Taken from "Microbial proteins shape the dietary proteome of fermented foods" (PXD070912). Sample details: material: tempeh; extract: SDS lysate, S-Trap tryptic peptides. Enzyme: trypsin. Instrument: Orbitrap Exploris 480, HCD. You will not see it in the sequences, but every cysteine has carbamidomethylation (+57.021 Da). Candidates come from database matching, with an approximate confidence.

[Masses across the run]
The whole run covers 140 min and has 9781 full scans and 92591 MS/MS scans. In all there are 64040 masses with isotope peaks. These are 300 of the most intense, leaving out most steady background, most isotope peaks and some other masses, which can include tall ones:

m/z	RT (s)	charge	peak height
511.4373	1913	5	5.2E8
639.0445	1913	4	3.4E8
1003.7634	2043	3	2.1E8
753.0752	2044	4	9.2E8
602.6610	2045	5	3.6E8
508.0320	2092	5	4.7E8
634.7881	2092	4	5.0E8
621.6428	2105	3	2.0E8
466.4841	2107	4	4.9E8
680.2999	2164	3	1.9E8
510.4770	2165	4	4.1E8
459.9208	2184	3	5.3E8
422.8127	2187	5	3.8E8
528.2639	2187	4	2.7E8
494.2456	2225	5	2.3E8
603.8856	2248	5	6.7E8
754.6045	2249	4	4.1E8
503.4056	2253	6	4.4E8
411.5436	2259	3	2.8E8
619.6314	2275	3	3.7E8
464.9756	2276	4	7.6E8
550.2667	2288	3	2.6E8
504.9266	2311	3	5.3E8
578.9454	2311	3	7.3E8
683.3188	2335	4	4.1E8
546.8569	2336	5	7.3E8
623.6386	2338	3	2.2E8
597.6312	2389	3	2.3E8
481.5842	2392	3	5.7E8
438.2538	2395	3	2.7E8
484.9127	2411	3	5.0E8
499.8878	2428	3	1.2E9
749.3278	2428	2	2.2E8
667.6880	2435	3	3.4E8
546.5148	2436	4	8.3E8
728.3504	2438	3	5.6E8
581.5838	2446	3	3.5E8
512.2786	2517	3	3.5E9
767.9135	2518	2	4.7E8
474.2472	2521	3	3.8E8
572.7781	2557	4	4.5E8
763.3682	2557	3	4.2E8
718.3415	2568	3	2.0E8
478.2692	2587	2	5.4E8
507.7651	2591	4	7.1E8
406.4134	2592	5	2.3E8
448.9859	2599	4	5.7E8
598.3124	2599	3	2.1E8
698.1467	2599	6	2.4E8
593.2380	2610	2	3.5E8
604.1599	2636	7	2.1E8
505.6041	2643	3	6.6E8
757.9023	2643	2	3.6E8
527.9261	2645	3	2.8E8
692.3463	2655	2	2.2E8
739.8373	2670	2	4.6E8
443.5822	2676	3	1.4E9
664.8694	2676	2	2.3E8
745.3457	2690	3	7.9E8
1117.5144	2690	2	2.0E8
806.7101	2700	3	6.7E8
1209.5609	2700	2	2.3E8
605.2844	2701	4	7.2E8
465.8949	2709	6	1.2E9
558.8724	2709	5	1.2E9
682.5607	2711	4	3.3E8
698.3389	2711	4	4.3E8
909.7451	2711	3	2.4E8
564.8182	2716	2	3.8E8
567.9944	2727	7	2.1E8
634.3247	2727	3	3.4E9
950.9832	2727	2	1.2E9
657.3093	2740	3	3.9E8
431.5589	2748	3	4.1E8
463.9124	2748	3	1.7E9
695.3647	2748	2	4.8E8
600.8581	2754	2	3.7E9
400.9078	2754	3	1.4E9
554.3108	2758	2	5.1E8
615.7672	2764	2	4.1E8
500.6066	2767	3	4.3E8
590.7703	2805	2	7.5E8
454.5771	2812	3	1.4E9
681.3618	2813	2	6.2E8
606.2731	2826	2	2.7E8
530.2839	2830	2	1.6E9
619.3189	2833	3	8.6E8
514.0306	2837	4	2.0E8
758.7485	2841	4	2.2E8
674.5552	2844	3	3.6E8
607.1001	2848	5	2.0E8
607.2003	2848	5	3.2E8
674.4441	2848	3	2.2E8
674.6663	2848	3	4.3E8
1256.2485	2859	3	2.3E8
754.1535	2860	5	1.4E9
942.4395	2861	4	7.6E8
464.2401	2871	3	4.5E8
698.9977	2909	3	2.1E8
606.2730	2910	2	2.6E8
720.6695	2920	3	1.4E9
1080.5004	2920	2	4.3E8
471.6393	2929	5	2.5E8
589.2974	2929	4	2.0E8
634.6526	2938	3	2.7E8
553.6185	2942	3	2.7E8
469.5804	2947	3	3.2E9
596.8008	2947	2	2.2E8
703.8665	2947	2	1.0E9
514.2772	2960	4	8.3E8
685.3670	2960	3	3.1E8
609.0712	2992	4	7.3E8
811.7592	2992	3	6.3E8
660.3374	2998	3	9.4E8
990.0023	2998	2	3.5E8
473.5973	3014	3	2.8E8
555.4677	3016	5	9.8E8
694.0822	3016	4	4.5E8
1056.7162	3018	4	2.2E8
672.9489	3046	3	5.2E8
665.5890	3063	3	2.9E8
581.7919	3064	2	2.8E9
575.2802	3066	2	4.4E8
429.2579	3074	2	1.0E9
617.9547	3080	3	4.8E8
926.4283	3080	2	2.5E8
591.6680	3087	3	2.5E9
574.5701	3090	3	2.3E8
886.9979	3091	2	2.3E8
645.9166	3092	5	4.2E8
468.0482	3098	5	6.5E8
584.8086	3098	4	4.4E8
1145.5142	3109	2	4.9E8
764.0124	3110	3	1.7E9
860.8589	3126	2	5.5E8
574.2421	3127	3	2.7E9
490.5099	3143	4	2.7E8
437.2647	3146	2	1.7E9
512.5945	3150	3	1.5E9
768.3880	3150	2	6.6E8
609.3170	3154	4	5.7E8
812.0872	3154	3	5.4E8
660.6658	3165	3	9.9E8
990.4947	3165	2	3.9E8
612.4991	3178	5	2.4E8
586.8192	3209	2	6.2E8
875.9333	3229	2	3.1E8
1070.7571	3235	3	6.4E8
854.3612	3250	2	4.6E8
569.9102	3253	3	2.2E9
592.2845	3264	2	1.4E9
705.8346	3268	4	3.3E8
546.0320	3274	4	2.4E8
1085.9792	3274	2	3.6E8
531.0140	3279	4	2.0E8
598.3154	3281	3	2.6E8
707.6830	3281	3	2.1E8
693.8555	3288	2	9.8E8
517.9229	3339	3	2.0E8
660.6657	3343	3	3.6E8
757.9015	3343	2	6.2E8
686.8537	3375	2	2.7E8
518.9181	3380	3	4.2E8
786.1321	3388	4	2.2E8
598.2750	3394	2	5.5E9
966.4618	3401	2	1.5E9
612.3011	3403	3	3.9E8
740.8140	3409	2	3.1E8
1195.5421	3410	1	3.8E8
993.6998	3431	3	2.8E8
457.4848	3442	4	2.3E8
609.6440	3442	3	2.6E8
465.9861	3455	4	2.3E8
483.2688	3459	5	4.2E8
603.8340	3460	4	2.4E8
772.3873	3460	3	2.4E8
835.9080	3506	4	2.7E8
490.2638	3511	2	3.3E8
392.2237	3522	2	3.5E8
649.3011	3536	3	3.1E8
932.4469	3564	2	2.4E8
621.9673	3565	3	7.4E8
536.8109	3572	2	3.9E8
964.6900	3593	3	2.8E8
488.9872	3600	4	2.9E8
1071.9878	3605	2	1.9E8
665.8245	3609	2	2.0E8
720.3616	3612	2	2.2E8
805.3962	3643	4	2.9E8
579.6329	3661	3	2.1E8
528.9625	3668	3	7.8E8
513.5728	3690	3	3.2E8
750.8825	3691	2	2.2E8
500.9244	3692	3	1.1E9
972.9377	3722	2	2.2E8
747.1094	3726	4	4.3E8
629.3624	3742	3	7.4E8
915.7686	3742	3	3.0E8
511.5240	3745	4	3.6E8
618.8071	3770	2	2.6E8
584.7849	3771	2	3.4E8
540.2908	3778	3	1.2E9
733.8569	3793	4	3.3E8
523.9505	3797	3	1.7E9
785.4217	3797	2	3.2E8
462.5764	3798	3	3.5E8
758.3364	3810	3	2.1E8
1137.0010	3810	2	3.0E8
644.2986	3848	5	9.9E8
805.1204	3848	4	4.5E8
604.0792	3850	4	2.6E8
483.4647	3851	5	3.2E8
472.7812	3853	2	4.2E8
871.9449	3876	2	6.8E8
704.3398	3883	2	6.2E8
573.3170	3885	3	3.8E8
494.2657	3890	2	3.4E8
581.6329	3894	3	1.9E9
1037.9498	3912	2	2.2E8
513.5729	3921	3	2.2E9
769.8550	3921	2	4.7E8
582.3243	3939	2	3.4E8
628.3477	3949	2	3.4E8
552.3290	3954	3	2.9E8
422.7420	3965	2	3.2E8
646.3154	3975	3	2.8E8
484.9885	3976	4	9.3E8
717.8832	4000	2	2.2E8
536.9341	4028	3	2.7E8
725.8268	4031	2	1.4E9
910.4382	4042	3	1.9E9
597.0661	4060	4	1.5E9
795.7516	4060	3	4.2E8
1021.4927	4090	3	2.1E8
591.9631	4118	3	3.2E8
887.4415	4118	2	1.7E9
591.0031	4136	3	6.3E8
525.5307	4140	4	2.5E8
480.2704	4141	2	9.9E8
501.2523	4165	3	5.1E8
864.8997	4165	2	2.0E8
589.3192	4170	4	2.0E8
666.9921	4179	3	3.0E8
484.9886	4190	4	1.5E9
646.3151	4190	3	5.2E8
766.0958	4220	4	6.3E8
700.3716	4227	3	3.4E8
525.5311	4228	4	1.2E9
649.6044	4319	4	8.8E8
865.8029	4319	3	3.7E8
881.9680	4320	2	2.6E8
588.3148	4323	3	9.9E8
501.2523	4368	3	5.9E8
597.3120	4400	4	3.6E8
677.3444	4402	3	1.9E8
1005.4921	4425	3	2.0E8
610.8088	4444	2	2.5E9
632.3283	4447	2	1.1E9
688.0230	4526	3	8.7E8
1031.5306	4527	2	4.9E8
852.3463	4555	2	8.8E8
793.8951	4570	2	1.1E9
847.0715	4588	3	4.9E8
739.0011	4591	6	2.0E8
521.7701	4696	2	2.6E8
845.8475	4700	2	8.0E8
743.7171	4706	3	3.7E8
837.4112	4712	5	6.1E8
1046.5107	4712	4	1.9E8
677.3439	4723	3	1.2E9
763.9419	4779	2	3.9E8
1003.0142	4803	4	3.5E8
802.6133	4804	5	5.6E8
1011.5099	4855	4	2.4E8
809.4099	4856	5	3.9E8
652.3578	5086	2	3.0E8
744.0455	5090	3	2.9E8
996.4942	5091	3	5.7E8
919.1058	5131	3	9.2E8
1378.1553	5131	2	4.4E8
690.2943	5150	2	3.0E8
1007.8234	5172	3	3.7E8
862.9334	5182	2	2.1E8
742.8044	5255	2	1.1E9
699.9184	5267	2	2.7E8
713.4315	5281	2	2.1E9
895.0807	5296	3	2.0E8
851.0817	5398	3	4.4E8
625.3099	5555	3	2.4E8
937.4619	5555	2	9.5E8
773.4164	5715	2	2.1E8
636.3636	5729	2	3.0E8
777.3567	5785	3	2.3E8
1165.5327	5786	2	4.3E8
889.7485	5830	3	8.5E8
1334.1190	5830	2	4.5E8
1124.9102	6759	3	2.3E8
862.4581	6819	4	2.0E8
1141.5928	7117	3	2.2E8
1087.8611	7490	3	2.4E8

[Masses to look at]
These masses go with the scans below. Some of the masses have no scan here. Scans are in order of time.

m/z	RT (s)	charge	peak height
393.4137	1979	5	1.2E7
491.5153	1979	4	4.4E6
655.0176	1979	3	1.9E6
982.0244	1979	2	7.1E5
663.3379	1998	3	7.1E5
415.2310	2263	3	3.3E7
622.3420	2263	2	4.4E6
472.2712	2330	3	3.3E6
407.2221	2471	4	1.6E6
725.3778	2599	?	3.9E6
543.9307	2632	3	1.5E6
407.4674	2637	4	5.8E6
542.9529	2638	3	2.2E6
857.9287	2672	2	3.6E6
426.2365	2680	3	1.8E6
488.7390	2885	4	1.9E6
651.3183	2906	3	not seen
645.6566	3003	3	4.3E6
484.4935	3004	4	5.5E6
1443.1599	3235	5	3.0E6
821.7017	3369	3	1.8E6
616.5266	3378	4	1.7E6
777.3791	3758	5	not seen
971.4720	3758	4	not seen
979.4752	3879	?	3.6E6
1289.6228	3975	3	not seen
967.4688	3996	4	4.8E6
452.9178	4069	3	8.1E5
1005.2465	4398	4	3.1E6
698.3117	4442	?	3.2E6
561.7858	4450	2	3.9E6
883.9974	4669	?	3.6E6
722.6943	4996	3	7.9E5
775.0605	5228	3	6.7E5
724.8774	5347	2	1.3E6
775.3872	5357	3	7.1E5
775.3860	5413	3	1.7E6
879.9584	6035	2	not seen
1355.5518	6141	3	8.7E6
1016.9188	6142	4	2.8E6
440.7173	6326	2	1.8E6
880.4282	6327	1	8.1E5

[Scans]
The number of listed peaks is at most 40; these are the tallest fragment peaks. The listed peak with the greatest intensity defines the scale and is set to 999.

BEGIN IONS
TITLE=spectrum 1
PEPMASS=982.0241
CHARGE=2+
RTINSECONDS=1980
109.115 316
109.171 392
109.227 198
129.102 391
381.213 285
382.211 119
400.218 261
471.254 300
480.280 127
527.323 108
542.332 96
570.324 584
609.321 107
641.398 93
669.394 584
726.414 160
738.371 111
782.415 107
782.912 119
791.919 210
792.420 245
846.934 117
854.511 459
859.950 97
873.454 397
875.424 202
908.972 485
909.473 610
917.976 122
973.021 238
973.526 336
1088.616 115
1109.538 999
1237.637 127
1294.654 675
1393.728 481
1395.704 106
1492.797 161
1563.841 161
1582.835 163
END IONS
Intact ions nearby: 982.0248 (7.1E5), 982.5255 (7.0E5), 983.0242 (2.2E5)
Identified fragments: {"y3": 381.213, "y4": 480.280, "y5": 609.321, "y6": 738.371, "y7": 875.424, "y9": 1109.538, "y10": 1237.637, "y11": 1294.654, "y12": 1393.728, "y13": 1492.797, "y14": 1563.841, "y14++": 782.415, "y15++": 846.934, "b4": 400.218, "b5": 471.254, "b6": 570.324, "b7": 669.394, "b8": 726.414, "b9": 854.511, "b11": 1088.616, "b15": 1582.835, "b15++": 791.919, "b16++": 873.454, "b17++": 908.972, "y1-H2O": 129.102, "b4-H2O": 382.211, "b15-H2O++": 782.912, "a6": 542.332, "a7": 641.398, "precursor-H2O++": 973.021, "precursor-NH3++": 973.526, "b15++ iso1": 792.420, "b17++ iso1": 909.473}
Call: AAKEAVVGKPHHEEVYAK, 99%

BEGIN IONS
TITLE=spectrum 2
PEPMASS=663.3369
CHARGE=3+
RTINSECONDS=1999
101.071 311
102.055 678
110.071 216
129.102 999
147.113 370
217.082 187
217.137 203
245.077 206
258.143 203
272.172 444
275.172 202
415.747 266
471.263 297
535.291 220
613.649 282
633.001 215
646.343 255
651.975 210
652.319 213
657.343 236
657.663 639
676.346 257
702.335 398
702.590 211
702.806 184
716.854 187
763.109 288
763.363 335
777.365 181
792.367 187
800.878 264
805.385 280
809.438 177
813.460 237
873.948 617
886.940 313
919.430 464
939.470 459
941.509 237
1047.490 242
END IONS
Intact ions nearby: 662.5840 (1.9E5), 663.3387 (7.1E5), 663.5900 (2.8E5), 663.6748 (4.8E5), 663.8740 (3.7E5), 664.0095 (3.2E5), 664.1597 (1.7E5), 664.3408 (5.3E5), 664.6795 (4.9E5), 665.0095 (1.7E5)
Identified fragments: -
Call: no peptide assigned

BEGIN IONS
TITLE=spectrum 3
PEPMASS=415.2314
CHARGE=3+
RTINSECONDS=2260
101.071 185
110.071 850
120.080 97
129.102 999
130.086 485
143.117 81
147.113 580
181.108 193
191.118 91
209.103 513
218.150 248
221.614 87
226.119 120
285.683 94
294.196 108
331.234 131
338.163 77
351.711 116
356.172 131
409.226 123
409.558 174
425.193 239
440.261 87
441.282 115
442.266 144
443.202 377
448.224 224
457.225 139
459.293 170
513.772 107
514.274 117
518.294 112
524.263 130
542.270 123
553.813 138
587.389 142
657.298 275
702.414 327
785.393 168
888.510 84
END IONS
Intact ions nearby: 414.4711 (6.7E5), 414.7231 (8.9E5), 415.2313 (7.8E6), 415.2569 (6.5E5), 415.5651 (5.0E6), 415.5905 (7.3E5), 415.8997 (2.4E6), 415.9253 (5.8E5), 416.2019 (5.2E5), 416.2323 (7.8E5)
Identified fragments: {"y1": 147.113, "y2": 218.150, "y3": 331.234, "y4": 459.293, "y5": 587.389, "y5++": 294.196, "y6": 702.414, "y6++": 351.711, "y8": 888.510, "y9++": 518.294, "y10++": 553.813, "b2": 209.103, "b3": 356.172, "b4": 443.202, "b5": 542.270, "b6": 657.298, "b7": 785.393, "b8++": 457.225, "b9++": 513.772, "y1-H2O": 129.102, "y1-NH3": 130.086, "y4-H2O": 441.282, "y4-NH3": 442.266, "y5-NH3++": 285.683, "b3-H2O": 338.163, "b4-H2O": 425.193, "b5-H2O": 524.263, "b8-H2O++": 448.224, "a2": 181.108, "a5": 514.274, "precursor-H2O+++": 409.226, "precursor-NH3+++": 409.558, "Q immonium": 101.071, "H immonium": 110.071, "F immonium": 120.080}
Call: HAFSVDKQIAK, 99%

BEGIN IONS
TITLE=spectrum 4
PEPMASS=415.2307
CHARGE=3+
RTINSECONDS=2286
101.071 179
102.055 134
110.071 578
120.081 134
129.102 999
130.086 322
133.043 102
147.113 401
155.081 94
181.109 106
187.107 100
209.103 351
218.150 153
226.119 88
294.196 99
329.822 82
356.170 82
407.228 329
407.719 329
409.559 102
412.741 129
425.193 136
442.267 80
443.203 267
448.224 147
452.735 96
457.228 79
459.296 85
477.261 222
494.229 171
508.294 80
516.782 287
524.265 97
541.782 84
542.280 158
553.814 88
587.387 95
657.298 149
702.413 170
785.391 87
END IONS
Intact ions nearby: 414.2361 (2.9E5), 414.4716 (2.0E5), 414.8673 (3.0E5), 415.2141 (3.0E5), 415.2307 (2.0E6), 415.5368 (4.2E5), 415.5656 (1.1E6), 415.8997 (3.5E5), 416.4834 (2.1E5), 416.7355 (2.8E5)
The same precursor as scan 3 and at about the same time. Recurring here: that scan's b8++, y1, y2, y4, y5, y5++, y6 and y10++.
Identified fragments: {"y1": 147.113, "y2": 218.150, "y4": 459.296, "y5": 587.387, "y5++": 294.196, "y6": 702.413, "y10++": 553.814, "b2": 209.103, "b3": 356.170, "b4": 443.203, "b6": 657.298, "b7": 785.391, "b8++": 457.228, "y1-H2O": 129.102, "y1-NH3": 130.086, "y4-NH3": 442.267, "b4-H2O": 425.193, "b5-H2O": 524.265, "b8-H2O++": 448.224, "a2": 181.109, "precursor-NH3+++": 409.559, "internal SV": 187.107, "Q immonium": 101.071, "H immonium": 110.071, "F immonium": 120.081}
Call: HAFSVDKQIAK, 99%

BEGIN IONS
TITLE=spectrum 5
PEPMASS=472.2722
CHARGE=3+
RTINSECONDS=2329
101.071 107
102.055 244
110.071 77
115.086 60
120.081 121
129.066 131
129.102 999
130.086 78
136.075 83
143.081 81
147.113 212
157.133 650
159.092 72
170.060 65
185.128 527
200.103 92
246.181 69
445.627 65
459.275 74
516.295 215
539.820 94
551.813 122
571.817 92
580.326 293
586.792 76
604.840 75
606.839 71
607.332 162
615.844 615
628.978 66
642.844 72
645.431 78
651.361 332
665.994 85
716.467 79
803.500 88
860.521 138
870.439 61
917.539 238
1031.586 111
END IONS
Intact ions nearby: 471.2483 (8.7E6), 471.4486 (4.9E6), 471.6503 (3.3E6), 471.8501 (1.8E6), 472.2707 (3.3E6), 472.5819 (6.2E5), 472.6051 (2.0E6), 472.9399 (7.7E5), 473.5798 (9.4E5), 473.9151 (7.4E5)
Identified fragments: {"y1": 147.113, "y2": 246.181, "y6": 645.431, "y7": 716.467, "y8": 803.500, "y9": 860.521, "y10": 917.539, "y10++": 459.275, "y11": 1031.586, "y11++": 516.295, "y12++": 551.813, "y13++": 580.326, "y14++": 615.844, "y15++": 651.361, "b2": 185.128, "y1-H2O": 129.102, "y1-NH3": 130.086, "y13-NH3++": 571.817, "y14-H2O++": 606.839, "y14-NH3++": 607.332, "y15-NH3++": 642.844, "a2": 157.133, "internal AG-CO": 101.071, "internal AA-CO": 115.086, "internal AG": 129.066, "internal AA": 143.081, "internal AAG": 200.103}
Call: LAAGANGGSAGKLTVK, 99%

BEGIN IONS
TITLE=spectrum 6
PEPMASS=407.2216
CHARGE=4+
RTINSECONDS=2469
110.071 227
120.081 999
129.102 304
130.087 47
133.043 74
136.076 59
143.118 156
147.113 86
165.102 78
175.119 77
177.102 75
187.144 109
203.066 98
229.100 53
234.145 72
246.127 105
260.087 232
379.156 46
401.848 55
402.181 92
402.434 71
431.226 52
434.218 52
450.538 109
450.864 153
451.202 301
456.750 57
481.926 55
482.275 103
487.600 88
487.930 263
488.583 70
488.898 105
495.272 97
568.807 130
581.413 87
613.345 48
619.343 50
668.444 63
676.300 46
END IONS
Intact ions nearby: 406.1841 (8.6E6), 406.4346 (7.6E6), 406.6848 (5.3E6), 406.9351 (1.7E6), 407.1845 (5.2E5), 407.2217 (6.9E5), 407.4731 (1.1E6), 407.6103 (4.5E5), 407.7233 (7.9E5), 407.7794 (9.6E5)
Identified fragments: {"y1": 175.119, "y5": 619.343, "y7++": 431.226, "y8++": 495.272, "y9++": 568.807, "H immonium": 110.071, "F immonium": 120.081}
Call: FQTLFKNQHGHLR, 99%

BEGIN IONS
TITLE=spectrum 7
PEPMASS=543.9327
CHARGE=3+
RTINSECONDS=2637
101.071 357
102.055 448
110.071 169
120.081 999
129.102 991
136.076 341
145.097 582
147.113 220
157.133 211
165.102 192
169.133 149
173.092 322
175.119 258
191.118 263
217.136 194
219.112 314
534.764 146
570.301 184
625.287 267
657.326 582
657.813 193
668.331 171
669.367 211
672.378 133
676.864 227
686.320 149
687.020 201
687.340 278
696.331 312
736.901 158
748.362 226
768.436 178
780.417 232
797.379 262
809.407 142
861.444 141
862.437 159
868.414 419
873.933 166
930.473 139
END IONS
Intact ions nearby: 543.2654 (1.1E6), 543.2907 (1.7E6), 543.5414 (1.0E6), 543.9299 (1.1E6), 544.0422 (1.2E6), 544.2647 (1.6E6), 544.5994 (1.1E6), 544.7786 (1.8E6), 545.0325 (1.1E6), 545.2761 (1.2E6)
Identified fragments: {"y1": 147.113, "y5": 668.331, "y11++": 657.326, "b2": 173.092, "y1-H2O": 129.102, "a2": 145.097, "Y immonium": 136.076}
Call: TAGSPASYNLYDDKK, 65%

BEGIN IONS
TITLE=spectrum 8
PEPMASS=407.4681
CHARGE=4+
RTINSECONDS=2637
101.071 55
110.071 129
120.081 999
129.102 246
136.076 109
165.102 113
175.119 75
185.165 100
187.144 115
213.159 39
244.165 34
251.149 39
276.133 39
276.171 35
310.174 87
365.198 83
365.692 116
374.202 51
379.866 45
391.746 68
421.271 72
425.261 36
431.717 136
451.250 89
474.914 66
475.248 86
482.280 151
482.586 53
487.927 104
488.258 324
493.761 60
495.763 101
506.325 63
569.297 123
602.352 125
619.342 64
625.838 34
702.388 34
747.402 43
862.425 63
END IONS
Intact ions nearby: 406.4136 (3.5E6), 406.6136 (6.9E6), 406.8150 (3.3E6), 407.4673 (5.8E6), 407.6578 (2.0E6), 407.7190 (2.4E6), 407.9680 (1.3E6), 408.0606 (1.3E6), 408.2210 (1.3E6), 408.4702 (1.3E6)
Compared with scan 6, this peptide measures about 0.99 Da heavier. Recurring here: scan 6's y1 and y5. Moved by the same mass, divided by the ion's charge: that scan's y7++ to 431.717, y8++ to 495.763, y9++ to 569.297.
Identified fragments: {"y1": 175.119, "y3": 425.261, "y4": 482.280, "y5": 619.342, "y5++": 310.174, "y6": 747.402, "y6++": 374.202, "y7": 862.425, "y7++": 431.717, "y8++": 495.763, "y9++": 569.297, "y9+++": 379.866, "y10++": 625.838, "y11+++": 451.250, "b2": 276.133, "y6-NH3++": 365.692, "internal HL": 251.149, "internal FK": 276.171, "Q immonium": 101.071, "H immonium": 110.071, "F immonium": 120.081}
Call: FQTLFKN(+0.98)QHGHLR, 98%

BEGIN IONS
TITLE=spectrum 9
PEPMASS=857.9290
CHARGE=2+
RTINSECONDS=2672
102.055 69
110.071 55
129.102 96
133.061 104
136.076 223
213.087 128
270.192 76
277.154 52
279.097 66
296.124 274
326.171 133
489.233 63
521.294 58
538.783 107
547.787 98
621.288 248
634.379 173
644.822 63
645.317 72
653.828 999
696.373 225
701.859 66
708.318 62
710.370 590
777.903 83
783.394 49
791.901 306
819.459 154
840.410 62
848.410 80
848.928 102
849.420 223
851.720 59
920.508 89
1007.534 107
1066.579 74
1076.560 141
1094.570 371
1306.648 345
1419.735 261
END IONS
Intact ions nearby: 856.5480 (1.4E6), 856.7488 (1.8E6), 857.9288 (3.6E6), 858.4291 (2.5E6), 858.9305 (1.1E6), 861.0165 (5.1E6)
Identified fragments: {"y1": 133.061, "y2": 296.124, "y5": 621.288, "y6": 708.318, "b2": 270.192, "b4": 521.294, "b5": 634.379, "b7": 819.459, "b8": 920.508, "b9": 1007.534, "b10": 1094.570, "b10++": 547.787, "b12": 1306.648, "b12++": 653.828, "b13": 1419.735, "b13++": 710.370, "b14++": 791.901, "y2-NH3": 279.097, "b10-H2O": 1076.560, "b10-H2O++": 538.783, "b12-H2O++": 644.822, "b12-NH3++": 645.317, "b13-NH3++": 701.859, "b14-NH3++": 783.394, "a10": 1066.579, "precursor-H2O++": 848.928, "precursor-NH3++": 849.420, "internal PD": 213.087, "internal IY": 277.154, "internal PDI": 326.171, "internal PDIY": 489.233, "H immonium": 110.071, "Y immonium": 136.076}
Call: LRHNIGQTSSPDIYN, 99%

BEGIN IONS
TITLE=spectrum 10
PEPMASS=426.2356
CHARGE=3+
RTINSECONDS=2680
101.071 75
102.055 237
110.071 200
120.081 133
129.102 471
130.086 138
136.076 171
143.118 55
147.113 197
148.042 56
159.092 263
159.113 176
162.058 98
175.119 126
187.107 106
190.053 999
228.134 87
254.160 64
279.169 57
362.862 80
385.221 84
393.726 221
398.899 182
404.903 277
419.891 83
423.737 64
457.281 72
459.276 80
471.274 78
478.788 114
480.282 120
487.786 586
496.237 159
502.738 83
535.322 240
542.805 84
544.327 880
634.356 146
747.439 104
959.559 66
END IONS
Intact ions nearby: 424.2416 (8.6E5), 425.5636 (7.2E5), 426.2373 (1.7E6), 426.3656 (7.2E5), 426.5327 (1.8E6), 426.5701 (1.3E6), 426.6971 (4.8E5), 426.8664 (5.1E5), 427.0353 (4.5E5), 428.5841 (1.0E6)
Identified fragments: {"y1": 147.113, "y5": 634.356, "y6": 747.439, "y8++": 459.276, "y9++": 487.786, "y10++": 544.327, "b1": 190.053, "y1-H2O": 129.102, "y1-NH3": 130.086, "a1": 162.058, "precursor-CH4SO+++": 404.903, "internal LGG": 228.134, "H immonium": 110.071}
Call: (+42.01)-M(+15.99)LGGLLHRGHK, 99%

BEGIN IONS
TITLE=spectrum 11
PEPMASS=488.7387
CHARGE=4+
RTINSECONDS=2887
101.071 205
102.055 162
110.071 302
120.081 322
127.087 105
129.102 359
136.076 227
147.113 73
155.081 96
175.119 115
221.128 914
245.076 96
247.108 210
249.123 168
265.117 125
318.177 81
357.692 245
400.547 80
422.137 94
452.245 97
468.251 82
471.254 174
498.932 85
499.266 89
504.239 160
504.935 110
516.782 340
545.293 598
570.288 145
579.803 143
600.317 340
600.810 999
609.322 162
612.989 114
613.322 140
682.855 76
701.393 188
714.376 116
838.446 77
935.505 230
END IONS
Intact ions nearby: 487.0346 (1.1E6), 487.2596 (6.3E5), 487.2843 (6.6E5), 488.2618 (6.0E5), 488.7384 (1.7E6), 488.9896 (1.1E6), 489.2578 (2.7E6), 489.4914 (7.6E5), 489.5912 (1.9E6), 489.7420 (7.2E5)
Identified fragments: {"y1": 147.113, "y4": 318.177, "y6": 504.239, "y8": 714.376, "y8++": 357.692, "y12++": 579.803, "y14+++": 452.245, "y15+++": 471.254, "y16+++": 504.935, "y1-H2O": 129.102, "b3-H2O": 422.137, "a1": 102.055, "a2": 265.117, "H immonium": 110.071, "Y immonium": 136.076}
Call: EYM(+15.99)TGPVHGIHPLAN(+0.98)GGGK, 85%

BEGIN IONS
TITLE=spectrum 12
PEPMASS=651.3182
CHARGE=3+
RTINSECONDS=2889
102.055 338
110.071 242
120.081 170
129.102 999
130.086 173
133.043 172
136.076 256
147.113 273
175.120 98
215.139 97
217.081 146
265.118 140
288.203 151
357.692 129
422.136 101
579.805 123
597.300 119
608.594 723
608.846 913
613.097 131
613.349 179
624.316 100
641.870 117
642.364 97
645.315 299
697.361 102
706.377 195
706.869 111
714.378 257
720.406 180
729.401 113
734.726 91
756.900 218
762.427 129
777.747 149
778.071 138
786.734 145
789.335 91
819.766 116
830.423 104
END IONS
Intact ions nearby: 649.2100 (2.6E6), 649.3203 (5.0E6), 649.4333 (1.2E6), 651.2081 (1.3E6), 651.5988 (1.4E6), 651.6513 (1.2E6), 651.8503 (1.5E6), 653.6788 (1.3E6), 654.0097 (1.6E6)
The same neutral mass as scan 11, in a different charge state and at about the same time. Recurring here: that scan's y1, y8, y8++ and y12++.
Identified fragments: {"y1": 147.113, "y8": 714.378, "y8++": 357.692, "y12++": 579.805, "y15++": 706.377, "y16++": 756.900, "y17++": 830.423, "y1-H2O": 129.102, "y1-NH3": 130.086, "b3-H2O": 422.136, "a1": 102.055, "a2": 265.118, "precursor-H2O+++": 645.315, "H immonium": 110.071, "Y immonium": 136.076}
Call: EYM(+15.99)TGPVHGIHPLAN(+0.98)GGGK, 70%

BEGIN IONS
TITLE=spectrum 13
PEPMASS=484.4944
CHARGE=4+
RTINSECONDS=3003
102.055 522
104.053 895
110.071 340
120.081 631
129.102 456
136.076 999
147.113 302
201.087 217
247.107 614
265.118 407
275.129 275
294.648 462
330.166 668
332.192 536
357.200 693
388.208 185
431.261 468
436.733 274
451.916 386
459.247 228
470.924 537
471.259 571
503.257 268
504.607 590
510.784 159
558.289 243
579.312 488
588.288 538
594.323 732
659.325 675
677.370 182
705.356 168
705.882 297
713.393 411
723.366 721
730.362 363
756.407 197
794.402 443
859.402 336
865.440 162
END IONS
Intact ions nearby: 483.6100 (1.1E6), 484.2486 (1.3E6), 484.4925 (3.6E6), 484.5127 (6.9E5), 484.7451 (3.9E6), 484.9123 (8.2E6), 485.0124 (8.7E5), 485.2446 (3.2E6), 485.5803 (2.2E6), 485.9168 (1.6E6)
Identified fragments: {"y1": 147.113, "y6": 503.257, "y8": 713.393, "y8++": 357.200, "y11++": 510.784, "y12++": 579.312, "y14++": 677.370, "y14+++": 451.916, "y15++": 705.882, "y15+++": 470.924, "y16++": 756.407, "y16+++": 504.607, "y1-H2O": 129.102, "a1": 102.055, "a2": 265.118, "M immonium": 104.053, "H immonium": 110.071, "Y immonium": 136.076, "y15+++ iso1": 471.259}
Call: EYMTGPVHGIHPLANGGGK, 90%
Further peaks fit a co-eluting peptide: HHLAEAAEYVGQK, 3+, precursor 484.91. Ions: y3 332.192, b3 388.208, y4 431.261, b4 459.247, b5 588.288, y5 594.323, b6 659.325, y6 723.366, b7 730.362, y7 794.402, b8 859.402, y8 865.440

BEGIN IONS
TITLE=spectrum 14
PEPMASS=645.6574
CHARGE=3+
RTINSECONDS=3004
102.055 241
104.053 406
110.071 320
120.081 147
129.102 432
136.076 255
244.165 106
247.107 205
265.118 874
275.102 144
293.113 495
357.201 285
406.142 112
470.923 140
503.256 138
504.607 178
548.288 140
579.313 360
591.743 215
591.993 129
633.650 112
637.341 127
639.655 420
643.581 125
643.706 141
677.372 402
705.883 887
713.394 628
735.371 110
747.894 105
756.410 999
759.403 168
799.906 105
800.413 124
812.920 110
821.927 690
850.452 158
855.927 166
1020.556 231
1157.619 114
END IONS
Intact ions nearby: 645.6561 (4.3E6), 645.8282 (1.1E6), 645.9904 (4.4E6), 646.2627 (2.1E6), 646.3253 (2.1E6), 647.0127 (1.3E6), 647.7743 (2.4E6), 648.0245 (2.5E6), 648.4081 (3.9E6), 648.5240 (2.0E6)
Same neutral mass as scan 13, in a different charge state and at about the same time. Recurring here: that scan's y6, y8, y8++, y12++, y14++, y15++, y16++ and y16+++.
Identified fragments: {"y6": 503.256, "y8": 713.394, "y8++": 357.201, "y9": 850.452, "y11": 1020.556, "y12": 1157.619, "y12++": 579.313, "y14++": 677.372, "y15++": 705.883, "y16++": 756.410, "y16+++": 504.607, "y17++": 821.927, "y17+++": 548.288, "b2": 293.113, "y1-H2O": 129.102, "y16-NH3++": 747.894, "y17-H2O++": 812.920, "b2-H2O": 275.102, "b3-H2O": 406.142, "a1": 102.055, "a2": 265.118, "precursor-H2O+++": 639.655, "M immonium": 104.053, "H immonium": 110.071, "Y immonium": 136.076}
Call: EYMTGPVHGIHPLANGGGK, 99%

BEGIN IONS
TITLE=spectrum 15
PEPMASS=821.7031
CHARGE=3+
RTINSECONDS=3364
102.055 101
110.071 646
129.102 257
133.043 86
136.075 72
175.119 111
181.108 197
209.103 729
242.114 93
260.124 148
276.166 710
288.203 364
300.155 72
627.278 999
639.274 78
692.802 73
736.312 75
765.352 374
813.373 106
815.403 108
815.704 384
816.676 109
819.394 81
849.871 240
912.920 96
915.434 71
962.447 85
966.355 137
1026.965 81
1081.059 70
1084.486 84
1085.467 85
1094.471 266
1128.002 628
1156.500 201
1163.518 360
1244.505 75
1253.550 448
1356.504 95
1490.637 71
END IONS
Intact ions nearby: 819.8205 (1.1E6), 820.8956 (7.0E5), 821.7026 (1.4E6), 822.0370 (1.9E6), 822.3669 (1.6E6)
Identified fragments: {"y1": 175.119, "y2": 276.166, "y6": 765.352, "y15++": 912.920, "y16++": 962.447, "y17++": 1026.965, "y18++": 1084.486, "y19++": 1128.002, "y20++": 1163.518, "b2": 209.103, "b6": 639.274, "b8": 915.434, "b15++": 849.871, "b19++": 1094.471, "b19-H2O++": 1085.467, "a2": 181.108, "precursor-H2O+++": 815.704, "internal LGE": 300.155, "E immonium": 102.055, "H immonium": 110.071, "Y immonium": 136.075}
Call: HASDEVYLGERDNPN(+0.98)WTSDTR, 90%; HASDEVYLGERDN(+0.98)PNWTSDTR, 5%
The peaks do not settle the modification site.

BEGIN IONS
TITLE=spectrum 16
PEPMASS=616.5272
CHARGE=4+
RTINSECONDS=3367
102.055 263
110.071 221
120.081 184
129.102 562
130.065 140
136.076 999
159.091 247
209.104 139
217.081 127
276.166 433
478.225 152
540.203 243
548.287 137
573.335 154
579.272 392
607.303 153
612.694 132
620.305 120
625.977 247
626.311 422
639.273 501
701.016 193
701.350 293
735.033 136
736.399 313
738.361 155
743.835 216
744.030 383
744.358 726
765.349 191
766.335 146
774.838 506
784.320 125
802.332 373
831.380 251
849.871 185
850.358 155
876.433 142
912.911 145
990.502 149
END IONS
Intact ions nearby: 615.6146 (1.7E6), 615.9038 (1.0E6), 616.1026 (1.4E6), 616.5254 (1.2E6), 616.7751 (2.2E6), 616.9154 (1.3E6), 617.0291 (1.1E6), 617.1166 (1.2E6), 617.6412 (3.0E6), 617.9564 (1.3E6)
Same neutral mass as scan 15, in a different charge state and at about the same time. The peaks in common include scan 15's b2, b6, b15++, y2, y6 and y15++.
Identified fragments: {"y2": 276.166, "y4": 478.225, "y5": 579.272, "y6": 765.349, "y13++": 774.838, "y14++": 831.380, "y15++": 912.911, "b2": 209.104, "b5": 540.203, "b6": 639.273, "b7": 802.332, "b13++": 743.835, "b15++": 849.871, "b7-H2O": 784.320, "internal DT": 217.081, "E immonium": 102.055, "H immonium": 110.071, "Y immonium": 136.076, "W immonium": 159.091}
Call: HASDEVYLGERDNPN(+0.98)WTSDTR, 80%; HASDEVYLGERDN(+0.98)PNWTSDTR, 15%
The peaks do not settle the modification site.

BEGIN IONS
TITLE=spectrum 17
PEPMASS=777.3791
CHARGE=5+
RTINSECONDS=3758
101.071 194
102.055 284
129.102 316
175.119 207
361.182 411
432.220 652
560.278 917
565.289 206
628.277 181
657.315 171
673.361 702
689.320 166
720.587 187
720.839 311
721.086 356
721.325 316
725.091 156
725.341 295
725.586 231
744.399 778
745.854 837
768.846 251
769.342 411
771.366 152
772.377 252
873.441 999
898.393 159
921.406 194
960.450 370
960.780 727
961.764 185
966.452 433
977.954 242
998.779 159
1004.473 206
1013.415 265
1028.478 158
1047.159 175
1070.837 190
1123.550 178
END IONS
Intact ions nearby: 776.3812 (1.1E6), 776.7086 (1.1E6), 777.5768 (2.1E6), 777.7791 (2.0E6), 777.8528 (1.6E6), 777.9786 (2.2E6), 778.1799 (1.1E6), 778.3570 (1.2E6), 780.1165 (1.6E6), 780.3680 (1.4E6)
Identified fragments: {"y1": 175.119, "y3": 361.182, "y4": 432.220, "y5": 560.278, "y6": 673.361, "y7": 744.399, "y8": 873.441, "b16++": 921.406, "b17++": 977.954, "b18++": 1028.478, "b21+++": 771.366, "b27+++": 966.452, "b29+++": 1047.159, "b30+++": 1070.837, "Q immonium": 101.071, "E immonium": 102.055}
Call: M(+15.99)ATHFEHLAEQAKESDITAGKDTPQGSIEALQAGER, 90%

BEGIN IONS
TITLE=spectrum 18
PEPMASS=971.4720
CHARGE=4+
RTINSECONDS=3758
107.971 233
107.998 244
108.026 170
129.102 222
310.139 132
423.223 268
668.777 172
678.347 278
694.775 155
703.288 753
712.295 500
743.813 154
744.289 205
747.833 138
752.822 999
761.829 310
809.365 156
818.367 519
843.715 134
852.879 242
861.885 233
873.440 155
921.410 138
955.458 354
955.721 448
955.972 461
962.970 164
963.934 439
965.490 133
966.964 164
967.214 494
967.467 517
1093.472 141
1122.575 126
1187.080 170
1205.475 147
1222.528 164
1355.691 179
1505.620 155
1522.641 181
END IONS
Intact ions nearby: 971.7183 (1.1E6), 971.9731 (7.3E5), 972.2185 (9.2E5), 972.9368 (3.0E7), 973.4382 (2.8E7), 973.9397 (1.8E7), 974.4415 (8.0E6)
Identified fragments: {"y8": 873.440, "y13": 1355.691, "y13++": 678.347, "y22++": 1122.575, "y23++": 1187.080, "y28+++": 967.467, "b16++": 921.410, "y19-H2O++": 955.972, "precursor-H2O++++": 966.964, "precursor-NH3++++": 967.214}
Call: M(+15.99)ATHFEHLAEQAKESDITAGKDTPQGSIEALQAGER, 60%

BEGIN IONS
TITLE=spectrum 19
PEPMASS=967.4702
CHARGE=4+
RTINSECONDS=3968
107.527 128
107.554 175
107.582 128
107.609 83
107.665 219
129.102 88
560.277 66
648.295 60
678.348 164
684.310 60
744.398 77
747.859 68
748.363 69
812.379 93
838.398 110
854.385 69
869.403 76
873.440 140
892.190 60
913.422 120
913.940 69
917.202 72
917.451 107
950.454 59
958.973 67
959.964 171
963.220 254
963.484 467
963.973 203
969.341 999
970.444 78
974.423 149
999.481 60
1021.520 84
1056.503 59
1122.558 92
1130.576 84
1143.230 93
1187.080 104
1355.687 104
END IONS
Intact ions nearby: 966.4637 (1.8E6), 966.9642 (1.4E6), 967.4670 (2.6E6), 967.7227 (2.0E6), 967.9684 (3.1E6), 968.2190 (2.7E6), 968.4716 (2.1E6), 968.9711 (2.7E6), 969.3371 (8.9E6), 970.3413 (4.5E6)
Against scan 17, this peptide measures about 16.01 Da lighter. The peaks in common include that scan's y5, y7 and y8.
Identified fragments: {"y5": 560.277, "y7": 744.398, "y8": 873.440, "y11": 1130.576, "y13": 1355.687, "y13++": 678.348, "y20++": 1021.520, "y22++": 1122.558, "y23++": 1187.080, "b11++": 648.295, "b13++": 747.859, "b14++": 812.379, "precursor-NH3++++": 963.220, "b13++ iso1": 748.363}
Call: MATHFEHLAEQAKESDITAGKDTPQGSIEALQAGER, 90%

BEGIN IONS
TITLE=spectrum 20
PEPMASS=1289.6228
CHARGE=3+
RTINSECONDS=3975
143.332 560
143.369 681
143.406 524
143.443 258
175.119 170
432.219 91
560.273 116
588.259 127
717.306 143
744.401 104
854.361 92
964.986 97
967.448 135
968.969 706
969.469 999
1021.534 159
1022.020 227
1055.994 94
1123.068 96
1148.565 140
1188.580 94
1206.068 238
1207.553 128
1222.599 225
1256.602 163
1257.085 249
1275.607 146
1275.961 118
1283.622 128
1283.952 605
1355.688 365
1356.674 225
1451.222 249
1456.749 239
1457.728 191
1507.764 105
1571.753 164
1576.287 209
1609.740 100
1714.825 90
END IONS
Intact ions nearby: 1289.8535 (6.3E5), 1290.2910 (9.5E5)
Same neutral mass as scan 19, at another charge and at about the same time. The peaks in common include that scan's y5, y7, y13 and y20++.
Identified fragments: {"y1": 175.119, "y4": 432.219, "y5": 560.273, "y7": 744.401, "y13": 1355.688, "y14": 1456.749, "y15": 1571.753, "y19++": 964.986, "y20++": 1021.534, "y33+++": 1188.580, "b5": 588.259, "b6": 717.306, "b7": 854.361, "b8": 967.448, "b19++": 1055.994, "b21++": 1148.565, "b22++": 1206.068, "b23++": 1256.602, "precursor-H2O+++": 1283.622, "precursor-NH3+++": 1283.952}
Call: MATHFEHLAEQAKESDITAGKDTPQGSIEALQAGER, 90%

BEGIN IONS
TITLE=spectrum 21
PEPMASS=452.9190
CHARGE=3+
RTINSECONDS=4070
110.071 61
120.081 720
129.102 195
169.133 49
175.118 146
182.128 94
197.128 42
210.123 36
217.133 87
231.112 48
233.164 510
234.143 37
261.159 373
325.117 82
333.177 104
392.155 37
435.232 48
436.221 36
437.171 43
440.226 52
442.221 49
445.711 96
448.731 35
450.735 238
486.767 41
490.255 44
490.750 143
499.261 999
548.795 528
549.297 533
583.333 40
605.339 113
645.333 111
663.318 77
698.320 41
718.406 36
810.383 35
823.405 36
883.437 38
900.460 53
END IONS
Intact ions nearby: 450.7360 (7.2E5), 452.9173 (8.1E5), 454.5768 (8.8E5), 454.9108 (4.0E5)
Identified fragments: {"y1": 175.118, "y7": 900.460, "y7++": 450.735, "y8++": 499.261, "y8+++": 333.177, "y9++": 548.795, "y10++": 605.339, "b2": 261.159, "y7-NH3": 883.437, "y7-NH3++": 442.221, "y8-H2O++": 490.255, "y8-NH3++": 490.750, "a2": 233.164, "internal VP-CO": 169.133, "internal VP": 197.128, "F immonium": 120.081, "y9++ iso1": 549.297}
Call: FLVPPQESQRR, 99%

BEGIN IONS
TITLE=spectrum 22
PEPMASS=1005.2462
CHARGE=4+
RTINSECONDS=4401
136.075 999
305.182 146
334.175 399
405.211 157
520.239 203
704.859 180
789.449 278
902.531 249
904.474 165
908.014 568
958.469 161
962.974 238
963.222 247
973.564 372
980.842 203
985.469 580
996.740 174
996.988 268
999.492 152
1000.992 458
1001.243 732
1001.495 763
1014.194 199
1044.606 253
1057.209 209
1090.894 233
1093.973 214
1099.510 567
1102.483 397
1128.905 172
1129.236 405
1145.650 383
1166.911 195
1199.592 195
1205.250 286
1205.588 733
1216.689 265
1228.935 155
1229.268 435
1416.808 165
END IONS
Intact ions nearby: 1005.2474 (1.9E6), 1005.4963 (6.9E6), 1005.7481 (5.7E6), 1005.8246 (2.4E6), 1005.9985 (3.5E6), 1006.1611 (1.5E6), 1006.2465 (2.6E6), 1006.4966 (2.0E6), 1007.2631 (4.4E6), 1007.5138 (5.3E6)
Identified fragments: {"y3": 305.182, "y8": 789.449, "y9": 902.531, "y10": 973.564, "y11": 1044.606, "y12": 1145.650, "y13": 1216.689, "y15": 1416.808, "y19++": 908.014, "y30+++": 1014.194, "y31+++": 1057.209, "y32+++": 1090.894, "y33+++": 1128.905, "y34+++": 1166.911, "y35+++": 1205.250, "y36+++": 1228.935, "b3": 334.175, "b4": 405.211, "b5": 520.239, "b20++": 1102.483, "b35+++": 1205.588, "b20-NH3++": 1093.973, "precursor-NH3++++": 1000.992, "Y immonium": 136.075, "precursor-NH3++++ iso1": 1001.243, "precursor-NH3++++ iso2": 1001.495, "y33+++ iso1": 1129.236, "y36+++ iso1": 1229.268}
Call: LGYADNNTETTQASHQENTQPSTISLATAAIADKAVSAK, 90%

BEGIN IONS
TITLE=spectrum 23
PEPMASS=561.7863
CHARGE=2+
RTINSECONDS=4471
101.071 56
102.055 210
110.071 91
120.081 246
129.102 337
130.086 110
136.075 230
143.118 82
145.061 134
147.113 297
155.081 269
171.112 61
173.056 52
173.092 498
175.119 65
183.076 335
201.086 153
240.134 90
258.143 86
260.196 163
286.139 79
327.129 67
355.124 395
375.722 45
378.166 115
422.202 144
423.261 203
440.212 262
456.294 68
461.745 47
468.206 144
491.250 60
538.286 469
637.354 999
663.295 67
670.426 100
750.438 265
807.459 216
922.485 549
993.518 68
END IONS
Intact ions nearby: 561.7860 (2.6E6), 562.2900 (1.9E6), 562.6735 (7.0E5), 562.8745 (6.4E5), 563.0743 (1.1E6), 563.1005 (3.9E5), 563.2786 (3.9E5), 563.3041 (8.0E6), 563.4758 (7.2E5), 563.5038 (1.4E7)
Identified fragments: {"y1": 147.113, "y2": 260.196, "y3": 423.261, "y4": 538.286, "y5": 637.354, "y6": 750.438, "y6++": 375.722, "y7": 807.459, "y8": 922.485, "y8++": 461.745, "y9": 993.518, "b2": 201.086, "y1-H2O": 129.102, "y1-NH3": 130.086, "b2-H2O": 183.076, "b4-H2O": 355.124, "b5-H2O": 468.206, "a1": 102.055, "a2": 173.092, "internal GI-CO": 143.118, "internal DG-CO": 145.061, "internal GI": 171.112, "internal DG": 173.056, "internal DGI": 286.139, "internal VDY": 378.166, "internal IVDY": 491.250, "Y immonium": 136.075}
Call: EADGIVDYLK, 99%

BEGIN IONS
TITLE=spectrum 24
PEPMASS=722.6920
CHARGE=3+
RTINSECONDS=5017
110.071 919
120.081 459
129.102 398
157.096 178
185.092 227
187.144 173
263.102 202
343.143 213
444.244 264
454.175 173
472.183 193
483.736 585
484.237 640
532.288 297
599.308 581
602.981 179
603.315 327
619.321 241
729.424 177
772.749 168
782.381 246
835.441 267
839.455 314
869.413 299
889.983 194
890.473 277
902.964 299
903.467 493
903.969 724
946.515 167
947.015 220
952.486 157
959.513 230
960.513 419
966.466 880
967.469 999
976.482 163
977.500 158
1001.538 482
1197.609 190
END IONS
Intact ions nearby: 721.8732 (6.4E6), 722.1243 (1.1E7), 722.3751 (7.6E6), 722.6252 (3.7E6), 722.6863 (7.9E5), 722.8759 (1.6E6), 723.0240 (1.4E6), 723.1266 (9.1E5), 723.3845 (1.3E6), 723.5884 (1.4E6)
Identified fragments: {"y6": 729.424, "y8": 959.513, "y17++": 952.486, "b2": 263.102, "y5-NH3": 599.308, "F immonium": 120.081}
Call: FDANCDGKISVTELDNVLR, 60%

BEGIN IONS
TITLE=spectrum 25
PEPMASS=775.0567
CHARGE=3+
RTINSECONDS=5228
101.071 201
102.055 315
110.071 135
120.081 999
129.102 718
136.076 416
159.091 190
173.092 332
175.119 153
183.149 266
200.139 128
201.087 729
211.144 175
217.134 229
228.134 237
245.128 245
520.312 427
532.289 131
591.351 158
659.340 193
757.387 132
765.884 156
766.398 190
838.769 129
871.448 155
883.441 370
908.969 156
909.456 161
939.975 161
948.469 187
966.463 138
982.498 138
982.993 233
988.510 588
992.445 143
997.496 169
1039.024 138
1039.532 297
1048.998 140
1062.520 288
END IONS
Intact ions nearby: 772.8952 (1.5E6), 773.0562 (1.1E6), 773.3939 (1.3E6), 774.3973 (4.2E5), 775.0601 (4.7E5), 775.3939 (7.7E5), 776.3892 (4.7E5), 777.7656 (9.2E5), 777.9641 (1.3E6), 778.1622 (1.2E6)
Identified fragments: {"y4": 520.312, "y5": 591.351, "y10": 1062.520, "y16++": 883.441, "y17++": 939.975, "y18++": 988.510, "y18+++": 659.340, "b2": 201.087, "y1-H2O": 129.102, "a2": 173.092, "internal PI-CO": 183.149, "internal PI": 211.144, "internal FP-CO": 217.134, "internal FP": 245.128, "E immonium": 102.055, "F immonium": 120.081, "Y immonium": 136.076}
Call: AEFPIFDKVDVNGDNAAPLYK, 90%

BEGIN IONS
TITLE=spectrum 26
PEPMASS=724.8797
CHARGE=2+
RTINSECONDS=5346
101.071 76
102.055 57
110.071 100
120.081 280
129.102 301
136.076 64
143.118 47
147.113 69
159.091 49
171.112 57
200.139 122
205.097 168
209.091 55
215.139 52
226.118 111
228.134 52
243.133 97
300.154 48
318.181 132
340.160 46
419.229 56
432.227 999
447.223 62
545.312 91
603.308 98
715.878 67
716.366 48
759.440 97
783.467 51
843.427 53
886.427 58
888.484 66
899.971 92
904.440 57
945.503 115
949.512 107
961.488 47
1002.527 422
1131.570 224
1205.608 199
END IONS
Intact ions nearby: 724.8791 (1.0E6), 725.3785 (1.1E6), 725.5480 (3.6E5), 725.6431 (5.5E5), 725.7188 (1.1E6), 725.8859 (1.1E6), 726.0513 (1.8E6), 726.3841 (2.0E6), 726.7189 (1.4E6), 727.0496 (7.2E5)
Identified fragments: {"y1": 147.113, "y4": 432.227, "y5": 545.312, "y7": 759.440, "y8": 888.484, "y9": 945.503, "y10": 1002.527, "y11": 1131.570, "b2": 205.097, "b3": 318.181, "b4": 447.223, "b9": 904.440, "y1-H2O": 129.102, "b9-H2O": 886.427, "a4": 419.229, "precursor-NH3++": 716.366, "internal GL-CO": 143.118, "internal GL": 171.112, "internal TL": 215.139, "internal LE": 243.133, "internal GLE": 300.154, "E immonium": 102.055, "F immonium": 120.081}
Call: FGLEGGETLIPGMK, 90%

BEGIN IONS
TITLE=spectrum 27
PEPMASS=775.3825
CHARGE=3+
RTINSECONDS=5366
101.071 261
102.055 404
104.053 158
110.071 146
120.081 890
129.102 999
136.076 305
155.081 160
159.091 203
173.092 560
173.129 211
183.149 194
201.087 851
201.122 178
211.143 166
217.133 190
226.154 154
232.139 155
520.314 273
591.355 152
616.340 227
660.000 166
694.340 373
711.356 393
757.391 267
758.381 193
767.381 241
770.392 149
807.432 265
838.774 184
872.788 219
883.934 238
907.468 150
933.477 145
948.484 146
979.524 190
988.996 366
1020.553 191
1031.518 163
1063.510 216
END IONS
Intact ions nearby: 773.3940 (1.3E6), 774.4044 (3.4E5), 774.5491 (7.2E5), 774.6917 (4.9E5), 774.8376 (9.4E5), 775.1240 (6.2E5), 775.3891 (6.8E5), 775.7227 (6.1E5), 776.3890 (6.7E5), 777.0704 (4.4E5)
Against scan 25, the neutral mass is about 0.98 Da heavier. Shared peaks include that scan's b2, y4 and y5. Moved by the same mass, divided by the ion's charge: scan 25's y10 to 1063.510, y16++ to 883.934, y18++ to 988.996.
Identified fragments: {"y4": 520.314, "y5": 591.355, "y10": 1063.510, "y16++": 883.934, "y18++": 988.996, "b2": 201.087, "b8": 948.484, "y1-H2O": 129.102, "a2": 173.092, "E immonium": 102.055, "F immonium": 120.081, "Y immonium": 136.076}
Call: AEFPIFDKVDVN(+0.98)GDNAAPLYK, 85%

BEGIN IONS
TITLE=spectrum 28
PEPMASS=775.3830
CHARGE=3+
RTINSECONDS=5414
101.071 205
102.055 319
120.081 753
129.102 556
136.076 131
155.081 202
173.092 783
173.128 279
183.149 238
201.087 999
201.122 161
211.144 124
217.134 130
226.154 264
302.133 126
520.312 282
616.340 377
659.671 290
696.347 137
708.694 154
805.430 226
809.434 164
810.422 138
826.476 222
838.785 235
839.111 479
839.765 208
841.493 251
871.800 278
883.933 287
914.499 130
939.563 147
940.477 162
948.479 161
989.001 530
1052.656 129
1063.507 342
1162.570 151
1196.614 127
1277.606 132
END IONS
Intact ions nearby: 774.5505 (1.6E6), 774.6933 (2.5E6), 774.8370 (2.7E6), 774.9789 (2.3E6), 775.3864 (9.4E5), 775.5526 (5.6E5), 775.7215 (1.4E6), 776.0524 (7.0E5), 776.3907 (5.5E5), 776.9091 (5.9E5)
Same precursor as scan 27. Recurring here: scan 27's b2, b8, y4, y10, y16++ and y18++.
Identified fragments: {"y4": 520.312, "y10": 1063.507, "y12": 1277.606, "y16++": 883.933, "y17++": 940.477, "y18++": 989.001, "y18+++": 659.671, "y19+++": 708.694, "b2": 201.087, "b8": 948.479, "b10": 1162.570, "y1-H2O": 129.102, "a2": 173.092, "internal PI-CO": 183.149, "internal PI": 211.144, "E immonium": 102.055, "F immonium": 120.081, "Y immonium": 136.076}
Call: AEFPIFDKVDVN(+0.98)GDNAAPLYK, 90%

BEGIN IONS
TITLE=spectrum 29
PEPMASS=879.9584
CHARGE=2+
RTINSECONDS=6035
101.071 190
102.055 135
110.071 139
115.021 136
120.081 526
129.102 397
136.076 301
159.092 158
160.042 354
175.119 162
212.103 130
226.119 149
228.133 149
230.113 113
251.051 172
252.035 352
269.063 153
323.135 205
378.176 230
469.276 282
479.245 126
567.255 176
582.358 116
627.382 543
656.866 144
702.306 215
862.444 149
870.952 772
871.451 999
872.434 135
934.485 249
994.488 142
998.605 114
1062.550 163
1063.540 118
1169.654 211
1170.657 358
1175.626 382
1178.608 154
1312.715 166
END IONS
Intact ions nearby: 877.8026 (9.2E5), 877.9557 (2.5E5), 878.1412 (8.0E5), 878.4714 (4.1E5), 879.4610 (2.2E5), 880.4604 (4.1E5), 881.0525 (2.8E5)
Identified fragments: {"y5": 479.245, "y10": 934.485, "y11": 1062.550, "y12": 1175.626, "b2": 226.119, "y1-H2O": 129.102, "b3-NH3": 323.135, "b5-NH3": 567.255, "a1": 101.071, "precursor-H2O++": 870.952, "precursor-NH3++": 871.451}
Call: QPNMILQGDAIVTSSGK, 85%

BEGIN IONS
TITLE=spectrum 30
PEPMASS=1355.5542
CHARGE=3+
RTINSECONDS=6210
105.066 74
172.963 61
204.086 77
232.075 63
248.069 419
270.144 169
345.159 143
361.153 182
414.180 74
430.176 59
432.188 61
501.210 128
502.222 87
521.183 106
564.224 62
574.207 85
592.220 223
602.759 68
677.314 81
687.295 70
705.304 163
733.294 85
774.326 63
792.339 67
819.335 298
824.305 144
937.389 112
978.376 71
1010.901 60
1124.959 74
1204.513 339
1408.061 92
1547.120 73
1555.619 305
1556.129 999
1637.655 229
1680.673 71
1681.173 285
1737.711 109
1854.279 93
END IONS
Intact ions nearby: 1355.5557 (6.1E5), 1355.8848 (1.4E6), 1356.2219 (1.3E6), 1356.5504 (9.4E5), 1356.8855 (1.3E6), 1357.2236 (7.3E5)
Identified fragments: {"y7": 819.335, "y10": 1204.513, "y10++": 602.759, "y25++": 1555.619, "y27++": 1680.673, "b2": 248.069, "b3": 361.153, "b4": 521.183, "b5": 592.220, "b6": 705.304, "b7": 792.339, "y25-NH3++": 1547.120, "b5-H2O": 574.207, "b6-H2O": 687.295, "b7-H2O": 774.326, "b8-H2O": 937.389, "a5": 564.224, "a6": 677.314, "internal CA": 232.075, "internal ICA": 345.159, "internal CALS": 432.188, "y25++ iso1": 1556.129}
Call: SCICALSYPAQCFCVDITDFCYEPCKPSEDDKE, 90%

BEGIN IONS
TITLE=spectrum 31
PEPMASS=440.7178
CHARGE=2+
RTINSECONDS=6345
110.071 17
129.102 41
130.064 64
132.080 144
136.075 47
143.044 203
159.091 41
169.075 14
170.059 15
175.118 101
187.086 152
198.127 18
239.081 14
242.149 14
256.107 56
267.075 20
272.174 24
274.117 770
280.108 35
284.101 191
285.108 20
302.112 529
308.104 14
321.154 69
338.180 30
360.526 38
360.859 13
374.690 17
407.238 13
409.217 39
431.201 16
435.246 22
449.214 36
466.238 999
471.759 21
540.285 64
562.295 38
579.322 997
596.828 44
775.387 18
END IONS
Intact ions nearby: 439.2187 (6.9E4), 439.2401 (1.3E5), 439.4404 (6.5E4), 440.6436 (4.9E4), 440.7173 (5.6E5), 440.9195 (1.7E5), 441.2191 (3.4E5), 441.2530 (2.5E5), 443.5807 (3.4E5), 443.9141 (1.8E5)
Identified fragments: {"y1": 175.118, "y2": 338.180, "y3": 409.217, "y4": 466.238, "y5": 579.322, "b2": 302.112, "y2-NH3": 321.154, "y4-NH3": 449.214, "y5-NH3": 562.295, "y6-NH3++": 374.690, "b2-H2O": 284.101, "a2": 274.117, "internal IGA": 242.149, "Y immonium": 136.075, "W immonium": 159.091}
Call: DWIGAYR, 99%

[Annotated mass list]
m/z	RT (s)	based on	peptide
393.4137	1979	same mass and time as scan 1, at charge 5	AAKEAVVGKPHHEEVYAK
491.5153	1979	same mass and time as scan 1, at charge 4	AAKEAVVGKPHHEEVYAK
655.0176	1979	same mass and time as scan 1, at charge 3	AAKEAVVGKPHHEEVYAK
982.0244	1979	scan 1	AAKEAVVGKPHHEEVYAK
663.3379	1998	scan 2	unlabelled
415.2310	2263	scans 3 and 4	HAFSVDKQIAK
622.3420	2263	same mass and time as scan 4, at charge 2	HAFSVDKQIAK
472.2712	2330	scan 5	LAAGANGGSAGKLTVK
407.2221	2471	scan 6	FQTLFKNQHGHLR
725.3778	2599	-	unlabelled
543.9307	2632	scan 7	TAGSPASYNLYDDKK (uncertain)
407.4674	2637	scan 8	FQTLFKN(+0.98)QHGHLR
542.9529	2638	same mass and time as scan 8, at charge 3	FQTLFKN(+0.98)QHGHLR
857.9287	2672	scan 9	LRHNIGQTSSPDIYN
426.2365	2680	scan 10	(+42.01)-M(+15.99)LGGLLHRGHK
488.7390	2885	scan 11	EYM(+15.99)TGPVHGIHPLAN(+0.98)GGGK
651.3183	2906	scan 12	EYM(+15.99)TGPVHGIHPLAN(+0.98)GGGK (uncertain)
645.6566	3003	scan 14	EYMTGPVHGIHPLANGGGK
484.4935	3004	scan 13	EYMTGPVHGIHPLANGGGK
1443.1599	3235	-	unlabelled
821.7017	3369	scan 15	HASDEVYLGERDNPN(+0.98)WTSDTR (site uncertain)
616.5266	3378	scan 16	HASDEVYLGERDNPN(+0.98)WTSDTR (site uncertain)
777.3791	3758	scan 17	M(+15.99)ATHFEHLAEQAKESDITAGKDTPQGSIEALQAGER
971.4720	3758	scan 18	M(+15.99)ATHFEHLAEQAKESDITAGKDTPQGSIEALQAGER (uncertain)
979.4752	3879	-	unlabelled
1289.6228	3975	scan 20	MATHFEHLAEQAKESDITAGKDTPQGSIEALQAGER
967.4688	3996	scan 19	MATHFEHLAEQAKESDITAGKDTPQGSIEALQAGER
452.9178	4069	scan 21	FLVPPQESQRR
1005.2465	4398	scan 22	LGYADNNTETTQASHQENTQPSTISLATAAIADKAVSAK
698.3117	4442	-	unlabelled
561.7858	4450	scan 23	EADGIVDYLK
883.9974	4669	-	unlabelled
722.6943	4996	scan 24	FDANCDGKISVTELDNVLR (uncertain)
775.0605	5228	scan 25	AEFPIFDKVDVNGDNAAPLYK
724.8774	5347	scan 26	FGLEGGETLIPGMK
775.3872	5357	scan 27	AEFPIFDKVDVN(+0.98)GDNAAPLYK
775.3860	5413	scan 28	AEFPIFDKVDVN(+0.98)GDNAAPLYK
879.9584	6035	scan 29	QPNMILQGDAIVTSSGK
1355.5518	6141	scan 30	SCICALSYPAQCFCVDITDFCYEPCKPSEDDKE
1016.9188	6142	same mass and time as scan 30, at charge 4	SCICALSYPAQCFCVDITDFCYEPCKPSEDDKE
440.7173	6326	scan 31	DWIGAYR
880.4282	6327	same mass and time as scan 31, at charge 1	DWIGAYR